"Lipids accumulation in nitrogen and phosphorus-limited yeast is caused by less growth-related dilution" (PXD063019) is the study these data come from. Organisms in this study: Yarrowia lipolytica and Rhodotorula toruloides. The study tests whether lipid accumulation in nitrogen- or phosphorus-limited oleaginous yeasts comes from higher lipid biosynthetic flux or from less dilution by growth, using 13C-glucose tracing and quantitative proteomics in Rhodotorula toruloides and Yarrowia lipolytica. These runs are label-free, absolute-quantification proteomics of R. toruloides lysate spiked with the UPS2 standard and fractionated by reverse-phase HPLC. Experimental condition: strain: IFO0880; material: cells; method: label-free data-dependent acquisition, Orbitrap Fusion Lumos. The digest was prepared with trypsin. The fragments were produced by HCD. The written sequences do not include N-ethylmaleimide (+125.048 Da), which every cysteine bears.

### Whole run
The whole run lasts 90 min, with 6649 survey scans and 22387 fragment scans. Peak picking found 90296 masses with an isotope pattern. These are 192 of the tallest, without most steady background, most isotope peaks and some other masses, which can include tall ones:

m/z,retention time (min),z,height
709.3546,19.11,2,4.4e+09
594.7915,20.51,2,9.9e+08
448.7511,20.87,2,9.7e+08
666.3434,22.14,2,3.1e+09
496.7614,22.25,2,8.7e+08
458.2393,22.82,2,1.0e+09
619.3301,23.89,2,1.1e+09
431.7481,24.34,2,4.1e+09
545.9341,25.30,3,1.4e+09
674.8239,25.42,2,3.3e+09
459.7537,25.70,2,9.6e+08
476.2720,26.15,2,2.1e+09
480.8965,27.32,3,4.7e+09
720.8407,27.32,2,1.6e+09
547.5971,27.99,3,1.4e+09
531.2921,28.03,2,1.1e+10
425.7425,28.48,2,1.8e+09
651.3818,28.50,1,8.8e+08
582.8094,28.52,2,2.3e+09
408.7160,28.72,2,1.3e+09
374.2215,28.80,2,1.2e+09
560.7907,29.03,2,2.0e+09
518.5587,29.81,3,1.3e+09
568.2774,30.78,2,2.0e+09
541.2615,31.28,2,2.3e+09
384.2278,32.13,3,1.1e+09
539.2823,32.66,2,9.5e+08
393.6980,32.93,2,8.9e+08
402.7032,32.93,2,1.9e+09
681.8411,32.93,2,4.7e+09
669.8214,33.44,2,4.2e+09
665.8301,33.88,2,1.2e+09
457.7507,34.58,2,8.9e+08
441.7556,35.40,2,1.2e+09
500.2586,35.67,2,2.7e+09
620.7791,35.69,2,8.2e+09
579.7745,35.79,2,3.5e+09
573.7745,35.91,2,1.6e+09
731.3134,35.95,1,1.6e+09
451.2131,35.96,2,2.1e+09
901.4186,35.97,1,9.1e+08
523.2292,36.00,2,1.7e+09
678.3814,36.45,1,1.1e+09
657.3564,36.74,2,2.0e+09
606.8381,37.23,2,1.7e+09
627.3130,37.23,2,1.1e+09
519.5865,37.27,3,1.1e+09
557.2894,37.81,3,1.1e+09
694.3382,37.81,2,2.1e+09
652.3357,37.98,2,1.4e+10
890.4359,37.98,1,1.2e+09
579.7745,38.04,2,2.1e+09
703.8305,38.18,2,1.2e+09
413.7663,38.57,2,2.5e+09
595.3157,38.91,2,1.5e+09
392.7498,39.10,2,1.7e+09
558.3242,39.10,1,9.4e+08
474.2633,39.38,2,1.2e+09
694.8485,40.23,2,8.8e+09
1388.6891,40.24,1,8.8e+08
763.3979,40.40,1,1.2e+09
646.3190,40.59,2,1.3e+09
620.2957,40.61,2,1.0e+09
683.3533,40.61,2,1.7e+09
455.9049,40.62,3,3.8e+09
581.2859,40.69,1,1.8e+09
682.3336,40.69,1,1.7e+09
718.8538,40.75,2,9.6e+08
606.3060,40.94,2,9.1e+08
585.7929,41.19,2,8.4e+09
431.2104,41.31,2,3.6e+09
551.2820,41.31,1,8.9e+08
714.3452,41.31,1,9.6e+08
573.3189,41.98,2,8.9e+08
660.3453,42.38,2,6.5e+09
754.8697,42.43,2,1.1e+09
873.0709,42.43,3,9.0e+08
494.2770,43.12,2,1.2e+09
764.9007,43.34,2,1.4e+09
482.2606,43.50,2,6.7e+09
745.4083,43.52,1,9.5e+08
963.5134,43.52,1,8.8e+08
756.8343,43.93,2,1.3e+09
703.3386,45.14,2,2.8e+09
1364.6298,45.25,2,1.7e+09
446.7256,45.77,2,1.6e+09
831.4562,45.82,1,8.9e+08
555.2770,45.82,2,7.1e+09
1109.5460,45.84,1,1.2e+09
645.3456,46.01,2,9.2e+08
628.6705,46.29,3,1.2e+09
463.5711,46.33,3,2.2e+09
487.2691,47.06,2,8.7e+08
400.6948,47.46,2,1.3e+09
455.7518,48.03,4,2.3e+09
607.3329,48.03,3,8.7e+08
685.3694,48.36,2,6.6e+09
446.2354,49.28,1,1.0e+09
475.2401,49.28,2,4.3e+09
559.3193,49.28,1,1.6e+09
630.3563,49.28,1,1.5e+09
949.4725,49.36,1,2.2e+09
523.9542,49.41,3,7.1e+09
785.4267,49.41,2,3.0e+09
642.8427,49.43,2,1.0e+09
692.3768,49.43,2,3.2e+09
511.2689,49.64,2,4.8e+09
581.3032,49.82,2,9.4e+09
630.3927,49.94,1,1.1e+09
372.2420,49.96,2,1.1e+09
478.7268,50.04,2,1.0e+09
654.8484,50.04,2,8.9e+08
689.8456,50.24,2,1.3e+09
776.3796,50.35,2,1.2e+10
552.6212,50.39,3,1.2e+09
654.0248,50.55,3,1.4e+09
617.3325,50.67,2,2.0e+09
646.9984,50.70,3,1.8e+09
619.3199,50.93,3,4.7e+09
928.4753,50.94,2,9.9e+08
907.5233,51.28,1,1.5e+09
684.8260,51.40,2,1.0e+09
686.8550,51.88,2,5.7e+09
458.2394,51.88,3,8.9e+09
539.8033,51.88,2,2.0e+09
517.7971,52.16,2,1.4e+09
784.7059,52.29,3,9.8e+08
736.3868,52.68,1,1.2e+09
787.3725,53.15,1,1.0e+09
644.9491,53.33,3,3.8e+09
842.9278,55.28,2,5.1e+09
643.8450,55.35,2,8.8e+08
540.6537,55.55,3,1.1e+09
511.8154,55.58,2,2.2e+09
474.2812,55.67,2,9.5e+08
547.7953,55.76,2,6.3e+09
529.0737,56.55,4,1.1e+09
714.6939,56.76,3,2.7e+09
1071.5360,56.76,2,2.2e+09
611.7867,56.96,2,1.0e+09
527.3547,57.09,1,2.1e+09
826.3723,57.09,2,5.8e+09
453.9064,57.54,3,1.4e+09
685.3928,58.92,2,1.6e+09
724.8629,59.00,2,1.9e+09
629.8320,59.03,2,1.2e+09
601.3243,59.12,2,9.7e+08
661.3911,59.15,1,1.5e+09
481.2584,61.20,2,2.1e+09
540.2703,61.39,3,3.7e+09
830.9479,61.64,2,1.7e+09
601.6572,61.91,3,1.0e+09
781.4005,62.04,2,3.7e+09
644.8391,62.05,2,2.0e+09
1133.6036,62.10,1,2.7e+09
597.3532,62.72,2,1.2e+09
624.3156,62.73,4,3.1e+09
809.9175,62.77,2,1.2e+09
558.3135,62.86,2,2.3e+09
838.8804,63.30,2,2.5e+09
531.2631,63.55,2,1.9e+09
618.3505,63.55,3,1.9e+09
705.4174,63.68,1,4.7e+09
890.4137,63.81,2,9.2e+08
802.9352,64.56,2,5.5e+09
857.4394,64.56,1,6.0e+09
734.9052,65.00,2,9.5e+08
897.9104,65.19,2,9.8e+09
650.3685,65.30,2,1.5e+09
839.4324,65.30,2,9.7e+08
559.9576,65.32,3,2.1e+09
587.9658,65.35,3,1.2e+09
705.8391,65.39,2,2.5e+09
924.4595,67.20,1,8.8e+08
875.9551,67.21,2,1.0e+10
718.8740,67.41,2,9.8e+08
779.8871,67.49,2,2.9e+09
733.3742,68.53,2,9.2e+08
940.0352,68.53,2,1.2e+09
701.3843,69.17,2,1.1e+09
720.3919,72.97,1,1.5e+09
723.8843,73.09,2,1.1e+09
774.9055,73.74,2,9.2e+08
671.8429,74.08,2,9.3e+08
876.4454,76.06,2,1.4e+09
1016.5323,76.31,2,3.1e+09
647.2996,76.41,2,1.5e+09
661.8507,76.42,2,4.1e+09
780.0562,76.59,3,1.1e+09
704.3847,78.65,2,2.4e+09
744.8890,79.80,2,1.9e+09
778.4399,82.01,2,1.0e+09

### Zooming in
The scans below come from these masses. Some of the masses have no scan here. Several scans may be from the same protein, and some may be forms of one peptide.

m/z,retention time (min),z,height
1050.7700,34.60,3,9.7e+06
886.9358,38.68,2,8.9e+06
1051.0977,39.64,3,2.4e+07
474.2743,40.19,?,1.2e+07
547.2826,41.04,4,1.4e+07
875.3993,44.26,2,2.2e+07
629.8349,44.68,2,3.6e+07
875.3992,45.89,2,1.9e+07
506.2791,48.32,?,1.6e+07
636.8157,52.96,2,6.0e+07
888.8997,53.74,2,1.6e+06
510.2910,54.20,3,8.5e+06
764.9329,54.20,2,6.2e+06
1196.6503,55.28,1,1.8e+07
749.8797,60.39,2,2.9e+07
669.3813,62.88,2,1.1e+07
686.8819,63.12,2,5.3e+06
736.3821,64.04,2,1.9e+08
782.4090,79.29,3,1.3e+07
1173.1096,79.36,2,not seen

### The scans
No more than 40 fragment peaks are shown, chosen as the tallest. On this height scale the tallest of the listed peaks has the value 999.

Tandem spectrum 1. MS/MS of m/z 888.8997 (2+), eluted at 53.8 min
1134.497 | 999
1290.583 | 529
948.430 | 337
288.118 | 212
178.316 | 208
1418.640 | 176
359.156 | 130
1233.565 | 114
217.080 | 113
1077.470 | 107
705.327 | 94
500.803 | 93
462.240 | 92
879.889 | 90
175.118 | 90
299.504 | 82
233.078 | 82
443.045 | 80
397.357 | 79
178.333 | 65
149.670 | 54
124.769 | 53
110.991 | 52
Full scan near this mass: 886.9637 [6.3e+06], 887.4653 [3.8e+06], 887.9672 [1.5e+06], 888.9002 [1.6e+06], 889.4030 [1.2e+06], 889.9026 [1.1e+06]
Peak identities: {"1134.497": "y9", "1290.583": "y11", "948.430": "y7", "288.118": "b3", "1418.640": "y12", "359.156": "b4", "1233.565": "y10", "217.080": "b2", "1077.470": "y8", "705.327": "y5", "462.240": "y3", "879.889": "precursor-H2O 2+", "175.118": "y1"}
Peptide call: SEAAQGVGEGWNETWR (near certain, 99%)
Protein: Uncharacterized protein (Rt10032_c17g5856, A0A511KN94)

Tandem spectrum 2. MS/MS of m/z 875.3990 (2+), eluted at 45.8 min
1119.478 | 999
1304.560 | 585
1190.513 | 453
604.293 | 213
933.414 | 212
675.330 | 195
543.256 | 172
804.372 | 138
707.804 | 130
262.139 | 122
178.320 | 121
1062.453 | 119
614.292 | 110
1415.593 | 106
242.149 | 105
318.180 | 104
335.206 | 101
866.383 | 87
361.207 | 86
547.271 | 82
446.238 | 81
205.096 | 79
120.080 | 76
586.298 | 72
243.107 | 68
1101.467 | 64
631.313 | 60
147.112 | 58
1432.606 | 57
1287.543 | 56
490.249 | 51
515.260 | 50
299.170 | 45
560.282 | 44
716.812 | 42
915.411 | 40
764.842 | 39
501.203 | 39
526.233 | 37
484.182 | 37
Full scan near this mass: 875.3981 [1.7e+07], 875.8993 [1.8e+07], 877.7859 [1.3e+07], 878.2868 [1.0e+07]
Peak identities: {"1119.478": "y11", "1304.560": "y13", "1190.513": "y12", "604.293": "y6", "933.414": "y9", "675.330": "y7", "543.256": "b5-NH3", "804.372": "y8", "707.804": "y14-H2O 2+", "262.139": "y2", "1062.453": "y10", "614.292": "b6-NH3", "1415.593": "y14-NH3", "242.149": "LQ internal", "318.180": "b3", "866.383": "precursor-H2O 2+", "361.207": "y3", "547.271": "y5", "446.238": "b4", "205.096": "b2", "120.080": "immonium F", "243.107": "QN internal", "1101.467": "y11-H2O", "631.313": "b6", "147.112": "y1", "1432.606": "y14", "490.249": "y4", "299.170": "GLQ internal", "560.282": "b5", "716.812": "y14 2+", "915.411": "y9-H2O", "764.842": "y15-NH3 2+"}
Peptide call: FGLQNAGEEEAGGEVDK (near certain, 99%)
Protein: BY PROTMAP: gi|472586485|gb|EMS24004.1| DNA-binding SAP domain containing protein [Rhodosporidium toruloides NP11] gi|647397889|emb|CDR41281.1| RHTO0S06e00276g1_1 [Rhodosporidium toruloides] (FGENESH: predicted gene_2.8, A0A0K3C7Z6)

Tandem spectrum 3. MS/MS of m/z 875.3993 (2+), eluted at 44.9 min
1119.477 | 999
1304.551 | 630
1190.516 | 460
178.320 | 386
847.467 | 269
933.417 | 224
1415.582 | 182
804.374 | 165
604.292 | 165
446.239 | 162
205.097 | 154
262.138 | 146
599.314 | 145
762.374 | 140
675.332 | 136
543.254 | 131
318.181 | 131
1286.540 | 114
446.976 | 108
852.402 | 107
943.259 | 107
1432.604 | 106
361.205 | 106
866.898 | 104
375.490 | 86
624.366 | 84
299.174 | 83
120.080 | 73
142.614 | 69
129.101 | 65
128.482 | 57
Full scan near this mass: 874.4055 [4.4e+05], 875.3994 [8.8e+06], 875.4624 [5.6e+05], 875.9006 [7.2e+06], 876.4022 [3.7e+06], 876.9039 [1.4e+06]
Same precursor as scan 2. Recurring here: that scan's y6, y7, y8, y9, y11, y12, y13 and y14.
Peak identities: {"1119.477": "y11", "1304.551": "y13", "1190.516": "y12", "933.417": "y9", "1415.582": "y14-NH3", "804.374": "y8", "604.292": "y6", "446.239": "b4", "205.097": "b2", "262.138": "y2", "675.332": "y7", "543.254": "b5-NH3", "318.181": "b3", "1286.540": "y13-H2O", "1432.604": "y14", "361.205": "y3", "866.898": "precursor-NH3 2+", "120.080": "immonium F", "129.101": "y1-H2O"}
Peptide call: FGLQNAGEEEAGGEVDK (near certain, 99%)
Protein: BY PROTMAP: gi|472586485|gb|EMS24004.1| DNA-binding SAP domain containing protein [Rhodosporidium toruloides NP11] gi|647397889|emb|CDR41281.1| RHTO0S06e00276g1_1 [Rhodosporidium toruloides] (FGENESH: predicted gene_2.8, A0A0K3C7Z6)

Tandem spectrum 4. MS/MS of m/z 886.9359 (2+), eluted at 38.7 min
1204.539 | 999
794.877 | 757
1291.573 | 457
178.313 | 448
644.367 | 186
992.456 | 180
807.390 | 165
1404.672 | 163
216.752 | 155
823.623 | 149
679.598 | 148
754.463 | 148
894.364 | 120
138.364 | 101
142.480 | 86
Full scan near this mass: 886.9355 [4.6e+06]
Peak identities: {"1204.539": "y13", "794.877": "y17 2+", "1291.573": "y14", "992.456": "y11", "807.390": "y9", "1404.672": "y15"}
Peptide call: LAPSLSPDGQTAGSGATDK (very likely, 90%)
Protein: Metallo-beta-lactamase domain-containing protein (FGENESH: predicted gene_9.399, A0A0K3CKH4)

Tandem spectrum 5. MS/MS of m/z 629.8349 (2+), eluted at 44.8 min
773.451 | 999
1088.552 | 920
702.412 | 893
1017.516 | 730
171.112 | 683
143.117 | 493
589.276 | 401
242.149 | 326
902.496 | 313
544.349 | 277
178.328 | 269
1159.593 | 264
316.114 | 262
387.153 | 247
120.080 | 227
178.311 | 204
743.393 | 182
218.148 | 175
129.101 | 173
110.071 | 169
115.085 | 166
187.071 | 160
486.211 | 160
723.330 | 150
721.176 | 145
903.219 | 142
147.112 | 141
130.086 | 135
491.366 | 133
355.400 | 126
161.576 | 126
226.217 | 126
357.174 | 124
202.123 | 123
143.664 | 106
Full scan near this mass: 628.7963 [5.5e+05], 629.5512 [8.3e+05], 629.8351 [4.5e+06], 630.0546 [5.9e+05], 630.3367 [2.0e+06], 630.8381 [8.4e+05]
Peak identities: {"773.451": "y9", "1088.552": "y12", "702.412": "y8", "1017.516": "y11", "171.112": "b2", "143.117": "a2", "242.149": "b3", "902.496": "y10", "544.349": "y6", "1159.593": "y13", "316.114": "ADE internal", "218.148": "y2", "129.101": "y1-H2O", "187.071": "AD internal", "486.211": "b5", "147.112": "y1", "130.086": "y1-NH3", "357.174": "b4"}
Peptide call: VAADEAASALAAAK (near certain, 99%)
Protein: Proteophosphoglycan ppg4 (FGENESH: predicted gene_6.270, A0A0K3CFY7)

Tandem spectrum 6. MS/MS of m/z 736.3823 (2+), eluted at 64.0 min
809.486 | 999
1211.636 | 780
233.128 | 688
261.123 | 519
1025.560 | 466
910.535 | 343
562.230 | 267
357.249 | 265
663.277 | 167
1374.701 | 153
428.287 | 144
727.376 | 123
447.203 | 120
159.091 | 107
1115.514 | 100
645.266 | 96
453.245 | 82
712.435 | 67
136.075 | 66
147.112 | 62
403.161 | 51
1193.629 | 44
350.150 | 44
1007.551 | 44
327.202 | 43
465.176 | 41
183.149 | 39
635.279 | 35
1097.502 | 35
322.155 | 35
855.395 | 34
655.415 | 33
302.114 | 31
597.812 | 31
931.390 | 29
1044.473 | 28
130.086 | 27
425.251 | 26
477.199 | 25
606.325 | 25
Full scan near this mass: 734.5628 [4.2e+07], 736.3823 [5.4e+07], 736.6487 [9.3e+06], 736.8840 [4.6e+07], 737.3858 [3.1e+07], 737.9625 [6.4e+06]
Peak identities: {"809.486": "y9", "1211.636": "y12", "233.128": "a2", "261.123": "b2", "1025.560": "y11", "910.535": "y10", "562.230": "b4", "357.249": "y3", "663.277": "b5", "1374.701": "y13", "428.287": "y4", "727.376": "precursor-H2O 2+", "447.203": "b3", "159.091": "immonium W", "1115.514": "b11", "645.266": "b5-H2O", "453.245": "PGGGIA internal", "712.435": "y8", "136.075": "immonium Y", "147.112": "y1", "403.161": "WDT internal", "1193.629": "y12-H2O", "350.150": "YW internal", "1007.551": "y11-H2O", "465.176": "YWD internal", "635.279": "a5", "1097.502": "b11-H2O", "322.155": "YW-CO internal", "655.415": "y7", "302.114": "WD internal", "597.812": "y12-NH3 2+", "931.390": "b9", "1044.473": "b10", "130.086": "y1-NH3", "606.325": "y12 2+"}
Peptide call: PYWDTPGGGIAPIK (near certain, 99%)
Protein: tRNA-dihydrouridine(47) synthase [NAD(P)(+)] (FGENESH: predicted gene_15.92, A0A0K3CR54)

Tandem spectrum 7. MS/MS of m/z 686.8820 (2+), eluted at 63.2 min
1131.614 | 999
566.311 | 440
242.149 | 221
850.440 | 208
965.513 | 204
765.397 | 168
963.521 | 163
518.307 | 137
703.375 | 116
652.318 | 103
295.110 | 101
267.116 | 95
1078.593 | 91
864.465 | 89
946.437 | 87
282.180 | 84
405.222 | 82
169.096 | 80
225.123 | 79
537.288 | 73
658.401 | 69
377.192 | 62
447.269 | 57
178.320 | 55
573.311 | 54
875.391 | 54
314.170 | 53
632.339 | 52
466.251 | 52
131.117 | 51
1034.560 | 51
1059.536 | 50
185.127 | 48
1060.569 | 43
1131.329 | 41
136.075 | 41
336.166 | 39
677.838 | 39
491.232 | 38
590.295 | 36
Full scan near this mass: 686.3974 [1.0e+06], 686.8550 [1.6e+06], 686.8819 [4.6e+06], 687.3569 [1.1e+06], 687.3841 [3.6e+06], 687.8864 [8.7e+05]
Peak identities: {"1131.614": "y11", "566.311": "y11 2+", "242.149": "b2", "850.440": "y8", "963.521": "y9", "703.375": "y7", "282.180": "PAL internal", "169.096": "PA internal", "225.123": "b2-NH3", "632.339": "y6", "1034.560": "y10", "185.127": "AL internal"}
Peptide call: IQPALFATAEGVR (near certain, 99%)
Protein: BY PROTMAP: gi|472587392|gb|EMS24891.1| DNA topoisomerase 2-associated protein PAT1 [Rhodosporidium toruloides NP11] gi|647401322|emb|CDR47487.1| RHTO0S14e04192g1_1 [Rhodosporidium toruloides] (FGENESH: predicted gene_2.669, A0A0K3C7F9)
Likely interfering peptide: YMITVIDAPGHR/2 at m/z 686.85, with b2 295.110, y4 466.251, y5 537.288, y6 652.318, y7 765.397, y8 864.465, y9 965.513, y10 1078.593

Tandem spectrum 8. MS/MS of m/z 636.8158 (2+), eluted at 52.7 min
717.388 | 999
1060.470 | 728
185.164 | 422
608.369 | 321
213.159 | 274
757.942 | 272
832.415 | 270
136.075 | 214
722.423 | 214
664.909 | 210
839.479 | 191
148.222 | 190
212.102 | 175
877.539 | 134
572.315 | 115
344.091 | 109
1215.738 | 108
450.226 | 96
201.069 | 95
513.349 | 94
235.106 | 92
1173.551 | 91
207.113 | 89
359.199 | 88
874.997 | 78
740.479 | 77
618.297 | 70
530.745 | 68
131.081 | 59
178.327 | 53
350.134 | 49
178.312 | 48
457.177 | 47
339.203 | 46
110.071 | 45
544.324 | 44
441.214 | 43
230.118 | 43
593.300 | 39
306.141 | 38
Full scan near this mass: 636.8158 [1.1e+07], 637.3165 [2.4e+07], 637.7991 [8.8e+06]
Peak identities: {"717.388": "y7", "1060.470": "y9", "185.164": "a2", "213.159": "b2", "832.415": "y8", "344.091": "CD internal", "1173.551": "y10", "359.199": "y7 2+", "530.745": "y9 2+", "457.177": "LCD internal", "441.214": "b3"}
Peptide call: VLCDPSTGLSR (very likely, 90%)
Protein: BY PROTMAP: gi|472584386|gb|EMS21980.1| mRNA binding post-transcriptional regulator (Csx1) [Rhodosporidium toruloides NP11] gi|647395277|emb|CDR36570.1| RHTO0S02e03928g1_1 [Rhodosporidium toruloides] (FGENESH: predicted gene_8.385, A0A0K3CG20)
Likely interfering peptide: ASAYADLPIQHGGIPLRK/3 at m/z 636.35, with y4 513.349, y7 740.479, y8 877.539, y11 1215.738

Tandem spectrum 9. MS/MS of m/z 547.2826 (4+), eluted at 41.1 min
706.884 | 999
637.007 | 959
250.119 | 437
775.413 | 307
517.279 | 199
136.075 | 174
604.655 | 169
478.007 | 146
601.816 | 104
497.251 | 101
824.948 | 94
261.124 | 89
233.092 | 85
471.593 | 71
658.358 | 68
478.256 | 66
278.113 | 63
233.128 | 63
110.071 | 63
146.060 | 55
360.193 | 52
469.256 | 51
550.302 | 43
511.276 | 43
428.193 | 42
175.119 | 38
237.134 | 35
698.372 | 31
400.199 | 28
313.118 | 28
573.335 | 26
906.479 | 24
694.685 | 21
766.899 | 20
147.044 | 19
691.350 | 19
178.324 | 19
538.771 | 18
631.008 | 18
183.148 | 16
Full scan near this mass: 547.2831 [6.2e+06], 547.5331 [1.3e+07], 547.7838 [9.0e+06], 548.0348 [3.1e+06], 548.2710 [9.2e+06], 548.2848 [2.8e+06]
Peak identities: {"706.884": "y13 2+", "637.007": "y17 3+", "250.119": "a2", "775.413": "y14 2+", "517.279": "y14 3+", "136.075": "immonium Y", "604.655": "y16 3+", "478.007": "y17 4+", "601.816": "y11 2+", "497.251": "PYVH internal", "824.948": "y15 2+", "261.124": "YP internal", "471.593": "y13 3+", "658.358": "y12 2+", "478.256": "y17 4+ iso1", "278.113": "b2", "233.128": "YP-CO internal", "110.071": "immonium H", "360.193": "PYV internal", "550.302": "y15 3+", "175.119": "y1", "237.134": "VH internal", "698.372": "y13-NH3 2+", "400.199": "YVH internal", "573.335": "y5", "906.479": "y16 2+", "766.899": "y14-NH3 2+"}
Peptide call: NYPYVHPLSANNSRPTSIR (near certain, 99%)
Protein: Proteophosphoglycan ppg4 (FGENESH: predicted gene_6.270, A0A0K3CFY7)

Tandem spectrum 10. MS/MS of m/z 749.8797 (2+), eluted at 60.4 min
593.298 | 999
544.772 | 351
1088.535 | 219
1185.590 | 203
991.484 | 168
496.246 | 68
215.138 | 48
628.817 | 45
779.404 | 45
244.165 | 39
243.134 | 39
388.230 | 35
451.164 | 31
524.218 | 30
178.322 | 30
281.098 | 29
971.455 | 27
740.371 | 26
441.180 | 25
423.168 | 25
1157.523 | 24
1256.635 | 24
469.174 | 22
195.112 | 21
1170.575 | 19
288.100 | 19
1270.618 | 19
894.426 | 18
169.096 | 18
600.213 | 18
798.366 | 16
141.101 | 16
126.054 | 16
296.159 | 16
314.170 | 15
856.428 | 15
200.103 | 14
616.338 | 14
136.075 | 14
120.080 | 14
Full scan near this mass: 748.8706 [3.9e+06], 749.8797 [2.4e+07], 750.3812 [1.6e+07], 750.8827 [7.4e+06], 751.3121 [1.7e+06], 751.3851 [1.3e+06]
Peak identities: {"593.298": "y11 2+", "544.772": "y10 2+", "1088.535": "y10", "1185.590": "y11", "991.484": "y9", "496.246": "y9 2+", "215.138": "a2", "628.817": "y12 2+", "779.404": "y7", "243.134": "b2", "388.230": "y4", "1256.635": "y12", "195.112": "PP internal", "894.426": "y8", "169.096": "AP internal", "141.101": "AP-CO internal", "296.159": "b3-H2O", "314.170": "b3", "616.338": "y6", "136.075": "immonium Y"}
Peptide call: ELAPPPDYLDAAAR (near certain, 99%)
Protein: RING-type domain-containing protein (AAT19DRAFT_13845, A0A2T0A9Y5)

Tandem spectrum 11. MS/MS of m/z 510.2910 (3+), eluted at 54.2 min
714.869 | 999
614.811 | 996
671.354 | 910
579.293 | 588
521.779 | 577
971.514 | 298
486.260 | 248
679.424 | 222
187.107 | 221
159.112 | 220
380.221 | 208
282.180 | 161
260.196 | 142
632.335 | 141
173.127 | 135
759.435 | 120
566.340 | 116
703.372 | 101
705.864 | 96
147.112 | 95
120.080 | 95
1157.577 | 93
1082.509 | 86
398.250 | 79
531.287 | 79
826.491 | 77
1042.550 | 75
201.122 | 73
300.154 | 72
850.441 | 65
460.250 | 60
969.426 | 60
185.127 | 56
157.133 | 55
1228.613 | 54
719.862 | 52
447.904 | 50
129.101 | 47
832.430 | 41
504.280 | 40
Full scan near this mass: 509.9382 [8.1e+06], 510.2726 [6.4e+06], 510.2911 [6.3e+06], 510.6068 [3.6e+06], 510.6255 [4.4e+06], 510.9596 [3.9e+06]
Compared with scan 7, the neutral mass is about 156.10 Da heavier. Recurring here: that scan's y6, y7 and y8. Shifted by that mass: that scan's b2 to 398.250 (b3 here).
Peak identities: {"679.424": "b6", "632.335": "y6", "566.340": "b5", "703.372": "y7", "120.080": "immonium F", "398.250": "b3", "531.287": "y5", "826.491": "b7", "850.441": "y8", "460.250": "y4", "832.430": "y8-H2O"}
Peptide call: RIQPALFATAEGVR (very likely, 90%)
Protein: BY PROTMAP: gi|472587392|gb|EMS24891.1| DNA topoisomerase 2-associated protein PAT1 [Rhodosporidium toruloides NP11] gi|647401322|emb|CDR47487.1| RHTO0S14e04192g1_1 [Rhodosporidium toruloides] (FGENESH: predicted gene_2.669, A0A0K3C7F9)

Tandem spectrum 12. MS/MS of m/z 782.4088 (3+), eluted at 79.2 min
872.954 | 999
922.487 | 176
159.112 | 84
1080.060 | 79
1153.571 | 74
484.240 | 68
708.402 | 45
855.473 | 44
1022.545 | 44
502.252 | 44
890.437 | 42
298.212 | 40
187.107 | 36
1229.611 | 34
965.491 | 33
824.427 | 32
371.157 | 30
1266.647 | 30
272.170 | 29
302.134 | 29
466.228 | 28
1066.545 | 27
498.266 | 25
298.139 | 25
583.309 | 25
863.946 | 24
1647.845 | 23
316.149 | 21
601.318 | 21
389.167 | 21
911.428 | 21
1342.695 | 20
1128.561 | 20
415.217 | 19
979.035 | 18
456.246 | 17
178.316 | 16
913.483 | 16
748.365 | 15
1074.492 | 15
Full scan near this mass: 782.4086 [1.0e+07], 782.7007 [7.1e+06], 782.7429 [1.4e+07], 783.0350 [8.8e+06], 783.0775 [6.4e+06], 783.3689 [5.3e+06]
Peak identities: {"872.954": "y16 2+", "922.487": "y17 2+", "159.112": "a2", "1080.060": "y20 2+", "484.240": "b5-H2O", "708.402": "y6", "855.473": "y7", "1022.545": "y19 2+", "502.252": "b5", "187.107": "b2", "1229.611": "y11", "824.427": "y15 2+", "371.157": "b4-H2O", "272.170": "y2", "302.134": "b3", "498.266": "y4", "298.139": "DSL-H2O internal", "583.309": "b6-H2O", "863.946": "y16-H2O 2+", "1647.845": "y15", "316.149": "DSL internal", "601.318": "b6", "389.167": "b4", "1342.695": "y12", "1128.561": "y10", "415.217": "VDSL internal", "979.035": "y18 2+", "913.483": "y17-H2O 2+"}
Peptide call: SVDSLVPPAHLTGTDFPLPEPR (near certain, 99%)
Protein: RING-type domain-containing protein (AAT19DRAFT_13845, A0A2T0A9Y5)

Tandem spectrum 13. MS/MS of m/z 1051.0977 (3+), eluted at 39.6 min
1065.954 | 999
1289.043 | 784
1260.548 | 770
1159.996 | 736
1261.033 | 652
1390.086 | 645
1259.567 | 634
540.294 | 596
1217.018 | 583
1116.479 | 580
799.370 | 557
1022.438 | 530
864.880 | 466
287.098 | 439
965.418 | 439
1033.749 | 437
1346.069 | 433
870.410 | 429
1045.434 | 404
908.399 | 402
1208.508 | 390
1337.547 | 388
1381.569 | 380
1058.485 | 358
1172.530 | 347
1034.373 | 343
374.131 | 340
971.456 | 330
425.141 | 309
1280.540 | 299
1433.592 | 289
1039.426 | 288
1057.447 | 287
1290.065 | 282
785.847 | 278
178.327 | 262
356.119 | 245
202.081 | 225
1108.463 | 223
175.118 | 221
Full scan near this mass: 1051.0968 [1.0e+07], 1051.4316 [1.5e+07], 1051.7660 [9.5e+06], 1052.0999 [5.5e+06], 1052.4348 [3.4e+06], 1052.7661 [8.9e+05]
Peak identities: {"1065.954": "y21 2+", "1289.043": "y26 2+", "1159.996": "y23 2+", "1259.567": "y12", "540.294": "y4", "1217.018": "y24 2+", "1116.479": "y22 2+", "799.370": "y7", "1022.438": "y20 2+", "864.880": "y17 2+", "287.098": "b3", "965.418": "y19 2+", "1346.069": "y27 2+", "870.410": "y8", "908.399": "y18 2+", "1208.508": "y24-NH3 2+", "1337.547": "y27-NH3 2+", "1058.485": "y10", "1172.530": "y11", "374.131": "b4", "971.456": "y9", "1280.540": "y26-NH3 2+", "1057.447": "y21-NH3 2+", "785.847": "y15 2+", "356.119": "b4-H2O", "202.081": "NS internal", "175.118": "y1"}
Peptide call: N[+0.9840]GNSSNGSNSTSNNSGTSSHSNSTAGSDFFAR (very likely, 95%)
Protein: BY PROTMAP: gi|472584386|gb|EMS21980.1| mRNA binding post-transcriptional regulator (Csx1) [Rhodosporidium toruloides NP11] gi|647395277|emb|CDR36570.1| RHTO0S02e03928g1_1 [Rhodosporidium toruloides] (FGENESH: predicted gene_8.385, A0A0K3CG20)

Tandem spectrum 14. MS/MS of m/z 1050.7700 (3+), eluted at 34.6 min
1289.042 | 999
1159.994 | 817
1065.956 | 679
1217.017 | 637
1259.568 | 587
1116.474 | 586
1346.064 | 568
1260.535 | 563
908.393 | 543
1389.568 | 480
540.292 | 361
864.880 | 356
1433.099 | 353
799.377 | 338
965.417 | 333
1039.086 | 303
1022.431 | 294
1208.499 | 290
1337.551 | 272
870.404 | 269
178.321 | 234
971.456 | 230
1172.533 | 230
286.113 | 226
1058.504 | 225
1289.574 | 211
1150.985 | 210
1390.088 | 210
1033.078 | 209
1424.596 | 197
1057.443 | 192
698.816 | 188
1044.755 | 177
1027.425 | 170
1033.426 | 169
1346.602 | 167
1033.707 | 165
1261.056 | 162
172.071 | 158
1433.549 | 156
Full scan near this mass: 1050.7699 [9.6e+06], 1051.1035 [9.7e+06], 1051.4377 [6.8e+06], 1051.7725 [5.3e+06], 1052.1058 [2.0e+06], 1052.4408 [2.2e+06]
Against scan 13, this peptide measures about 0.98 Da lighter. Shared peaks include scan 13's y19 2+, y20 2+, y21 2+, y22 2+, y23 2+, y24 2+, y26 2+ and y27 2+. Moved by the same mass: that scan's b3 to 286.113.
Peak identities: {"1289.042": "y26 2+", "1159.994": "y23 2+", "1065.956": "y21 2+", "1217.017": "y24 2+", "1259.568": "y12", "1116.474": "y22 2+", "1346.064": "y27 2+", "1260.535": "y25 2+", "908.393": "y18 2+", "1389.568": "y28 2+", "540.292": "y4", "864.880": "y17 2+", "1433.099": "y29 2+", "799.377": "y7", "965.417": "y19 2+", "1022.431": "y20 2+", "1208.499": "y24-NH3 2+", "1337.551": "y27-NH3 2+", "870.404": "y8", "971.456": "y9", "1172.533": "y11", "286.113": "b3", "1058.504": "y10", "1150.985": "y23-H2O 2+", "1424.596": "y29-NH3 2+", "1057.443": "y21-NH3 2+", "698.816": "y13 2+", "1044.755": "precursor-H2O 3+", "172.071": "b2"}
Peptide call: NGNSSNGSNSTSNNSGTSSHSNSTAGSDFFAR (near certain, 99%)
Protein: BY PROTMAP: gi|472584386|gb|EMS21980.1| mRNA binding post-transcriptional regulator (Csx1) [Rhodosporidium toruloides NP11] gi|647395277|emb|CDR36570.1| RHTO0S02e03928g1_1 [Rhodosporidium toruloides] (FGENESH: predicted gene_8.385, A0A0K3CG20)

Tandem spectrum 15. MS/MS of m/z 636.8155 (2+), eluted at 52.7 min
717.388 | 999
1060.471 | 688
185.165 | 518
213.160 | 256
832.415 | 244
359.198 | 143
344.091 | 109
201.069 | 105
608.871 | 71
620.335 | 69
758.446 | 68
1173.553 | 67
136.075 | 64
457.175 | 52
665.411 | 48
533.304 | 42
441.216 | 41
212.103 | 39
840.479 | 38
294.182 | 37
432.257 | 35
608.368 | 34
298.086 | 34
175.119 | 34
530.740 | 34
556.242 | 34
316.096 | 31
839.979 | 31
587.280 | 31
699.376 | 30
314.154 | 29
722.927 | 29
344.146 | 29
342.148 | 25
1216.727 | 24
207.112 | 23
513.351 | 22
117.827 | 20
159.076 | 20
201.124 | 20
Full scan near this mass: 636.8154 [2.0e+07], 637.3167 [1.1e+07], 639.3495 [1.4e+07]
The same precursor as scan 8 and at about the same time. Recurring here: scan 8's b2, b3, y7, y7 2+, y8, y9, y9 2+ and y10.
Peak identities: {"717.388": "y7", "1060.471": "y9", "185.165": "a2", "213.160": "b2", "832.415": "y8", "359.198": "y7 2+", "344.091": "CD internal", "620.335": "y6", "1173.553": "y10", "457.175": "LCD internal", "533.304": "y5", "441.216": "b3", "432.257": "y4", "175.119": "y1", "530.740": "y9 2+", "556.242": "b4", "316.096": "CD-CO internal", "587.280": "y10 2+", "699.376": "y7-H2O", "314.154": "LC-CO internal", "342.148": "LC internal", "159.076": "TG internal", "201.124": "LS internal"}
Peptide call: VLCDPSTGLSR (near certain, 99%)
Protein: BY PROTMAP: gi|472584386|gb|EMS21980.1| mRNA binding post-transcriptional regulator (Csx1) [Rhodosporidium toruloides NP11] gi|647395277|emb|CDR36570.1| RHTO0S02e03928g1_1 [Rhodosporidium toruloides] (FGENESH: predicted gene_8.385, A0A0K3CG20)

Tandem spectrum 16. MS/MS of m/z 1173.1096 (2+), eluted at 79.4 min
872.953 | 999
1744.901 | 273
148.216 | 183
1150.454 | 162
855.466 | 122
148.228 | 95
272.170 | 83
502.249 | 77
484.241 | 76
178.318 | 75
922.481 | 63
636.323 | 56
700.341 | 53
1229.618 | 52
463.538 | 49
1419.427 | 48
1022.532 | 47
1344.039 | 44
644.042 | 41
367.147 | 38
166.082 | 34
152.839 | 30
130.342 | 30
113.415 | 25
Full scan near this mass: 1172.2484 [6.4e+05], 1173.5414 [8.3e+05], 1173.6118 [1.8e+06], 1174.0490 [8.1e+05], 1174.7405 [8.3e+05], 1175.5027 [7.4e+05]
The same neutral mass as scan 12, in a different charge state and at about the same time. Shared peaks include that scan's b5, y2, y7, y11, y16 2+, y17 2+ and y19 2+.
Peak identities: {"872.953": "y16 2+", "1744.901": "y16", "855.466": "y7", "272.170": "y2", "502.249": "b5", "484.241": "b5-H2O", "922.481": "y17 2+", "1229.618": "y11", "1022.532": "y19 2+"}
Peptide call: SVDSLVPPAHLTGTDFPLPEPR (very likely, 90%)
Protein: RING-type domain-containing protein (AAT19DRAFT_13845, A0A2T0A9Y5)

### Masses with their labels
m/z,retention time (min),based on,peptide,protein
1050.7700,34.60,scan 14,NGNSSNGSNSTSNNSGTSSHSNSTAGSDFFAR,BY PROTMAP: gi|472584386|gb|EMS21980.1| mRNA binding post-transcriptional regulator (Csx1) [Rhodosporidium toruloides NP11] gi|647395277|emb|CDR36570.1| RHTO0S02e03928g1_1 [Rhodosporidium toruloides] (A0A0K3CG20)
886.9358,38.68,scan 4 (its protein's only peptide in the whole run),LAPSLSPDGQTAGSGATDK,Metallo-beta-lactamase domain-containing protein (A0A0K3CKH4) (rests on one peptide)
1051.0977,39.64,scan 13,N[+0.9840]GNSSNGSNSTSNNSGTSSHSNSTAGSDFFAR,BY PROTMAP: gi|472584386|gb|EMS21980.1| mRNA binding post-transcriptional regulator (Csx1) [Rhodosporidium toruloides NP11] gi|647395277|emb|CDR36570.1| RHTO0S02e03928g1_1 [Rhodosporidium toruloides] (A0A0K3CG20)
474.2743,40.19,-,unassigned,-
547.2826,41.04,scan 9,NYPYVHPLSANNSRPTSIR,Proteophosphoglycan ppg4 (A0A0K3CFY7)
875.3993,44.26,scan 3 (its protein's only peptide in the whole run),FGLQNAGEEEAGGEVDK,BY PROTMAP: gi|472586485|gb|EMS24004.1| DNA-binding SAP domain containing protein [Rhodosporidium toruloides NP11] gi|647397889|emb|CDR41281.1| RHTO0S06e00276g1_1 [Rhodosporidium toruloides] (A0A0K3C7Z6) (rests on one peptide)
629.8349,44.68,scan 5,VAADEAASALAAAK,Proteophosphoglycan ppg4 (A0A0K3CFY7)
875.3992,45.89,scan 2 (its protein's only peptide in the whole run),FGLQNAGEEEAGGEVDK,BY PROTMAP: gi|472586485|gb|EMS24004.1| DNA-binding SAP domain containing protein [Rhodosporidium toruloides NP11] gi|647397889|emb|CDR41281.1| RHTO0S06e00276g1_1 [Rhodosporidium toruloides] (A0A0K3C7Z6) (rests on one peptide)
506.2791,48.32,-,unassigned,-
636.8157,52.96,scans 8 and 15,VLCDPSTGLSR,BY PROTMAP: gi|472584386|gb|EMS21980.1| mRNA binding post-transcriptional regulator (Csx1) [Rhodosporidium toruloides NP11] gi|647395277|emb|CDR36570.1| RHTO0S02e03928g1_1 [Rhodosporidium toruloides] (A0A0K3CG20)
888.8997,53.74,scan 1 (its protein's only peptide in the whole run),SEAAQGVGEGWNETWR,Uncharacterized protein (A0A511KN94) (rests on one peptide)
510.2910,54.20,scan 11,RIQPALFATAEGVR,BY PROTMAP: gi|472587392|gb|EMS24891.1| DNA topoisomerase 2-associated protein PAT1 [Rhodosporidium toruloides NP11] gi|647401322|emb|CDR47487.1| RHTO0S14e04192g1_1 [Rhodosporidium toruloides] (A0A0K3C7F9)
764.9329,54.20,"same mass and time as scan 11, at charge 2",RIQPALFATAEGVR,BY PROTMAP: gi|472587392|gb|EMS24891.1| DNA topoisomerase 2-associated protein PAT1 [Rhodosporidium toruloides NP11] gi|647401322|emb|CDR47487.1| RHTO0S14e04192g1_1 [Rhodosporidium toruloides] (A0A0K3C7F9)
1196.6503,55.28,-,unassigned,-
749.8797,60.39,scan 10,ELAPPPDYLDAAAR,RING-type domain-containing protein (A0A2T0A9Y5)
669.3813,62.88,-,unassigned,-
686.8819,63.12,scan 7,IQPALFATAEGVR,BY PROTMAP: gi|472587392|gb|EMS24891.1| DNA topoisomerase 2-associated protein PAT1 [Rhodosporidium toruloides NP11] gi|647401322|emb|CDR47487.1| RHTO0S14e04192g1_1 [Rhodosporidium toruloides] (A0A0K3C7F9)
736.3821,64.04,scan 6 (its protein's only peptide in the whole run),PYWDTPGGGIAPIK,tRNA-dihydrouridine(47) synthase [NAD(P)(+)] (A0A0K3CR54) (rests on one peptide)
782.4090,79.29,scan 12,SVDSLVPPAHLTGTDFPLPEPR,RING-type domain-containing protein (A0A2T0A9Y5)
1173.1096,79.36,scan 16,SVDSLVPPAHLTGTDFPLPEPR,RING-type domain-containing protein (A0A2T0A9Y5)

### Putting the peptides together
- Scans 5 and 9: 2 peptides of Proteophosphoglycan ppg4 (FGENESH: predicted gene_6.270, A0A0K3CFY7). These scans cover residues 349-362 and 611-629 of its 1111 residues.
- Scans 7 and 11: 2 peptides of BY PROTMAP: gi|472587392|gb|EMS24891.1| DNA topoisomerase 2-associated protein PAT1 [Rhodosporidium toruloides NP11] gi|647401322|emb|CDR47487.1| RHTO0S14e04192g1_1 [Rhodosporidium toruloides] (FGENESH: predicted gene_2.669, A0A0K3C7F9). These scans cover residues 676-689 of its 1023 residues.
- Scans 8, 13, 14 and 15: 2 peptides of BY PROTMAP: gi|472584386|gb|EMS21980.1| mRNA binding post-transcriptional regulator (Csx1) [Rhodosporidium toruloides NP11] gi|647395277|emb|CDR36570.1| RHTO0S02e03928g1_1 [Rhodosporidium toruloides] (FGENESH: predicted gene_8.385, A0A0K3CG20). These scans cover residues 441-451 and 809-840 of its 1074 residues.
- Scans 10, 12 and 16: 2 peptides of RING-type domain-containing protein (AAT19DRAFT_13845, A0A2T0A9Y5). These scans cover residues 837-872 of its 1210 residues.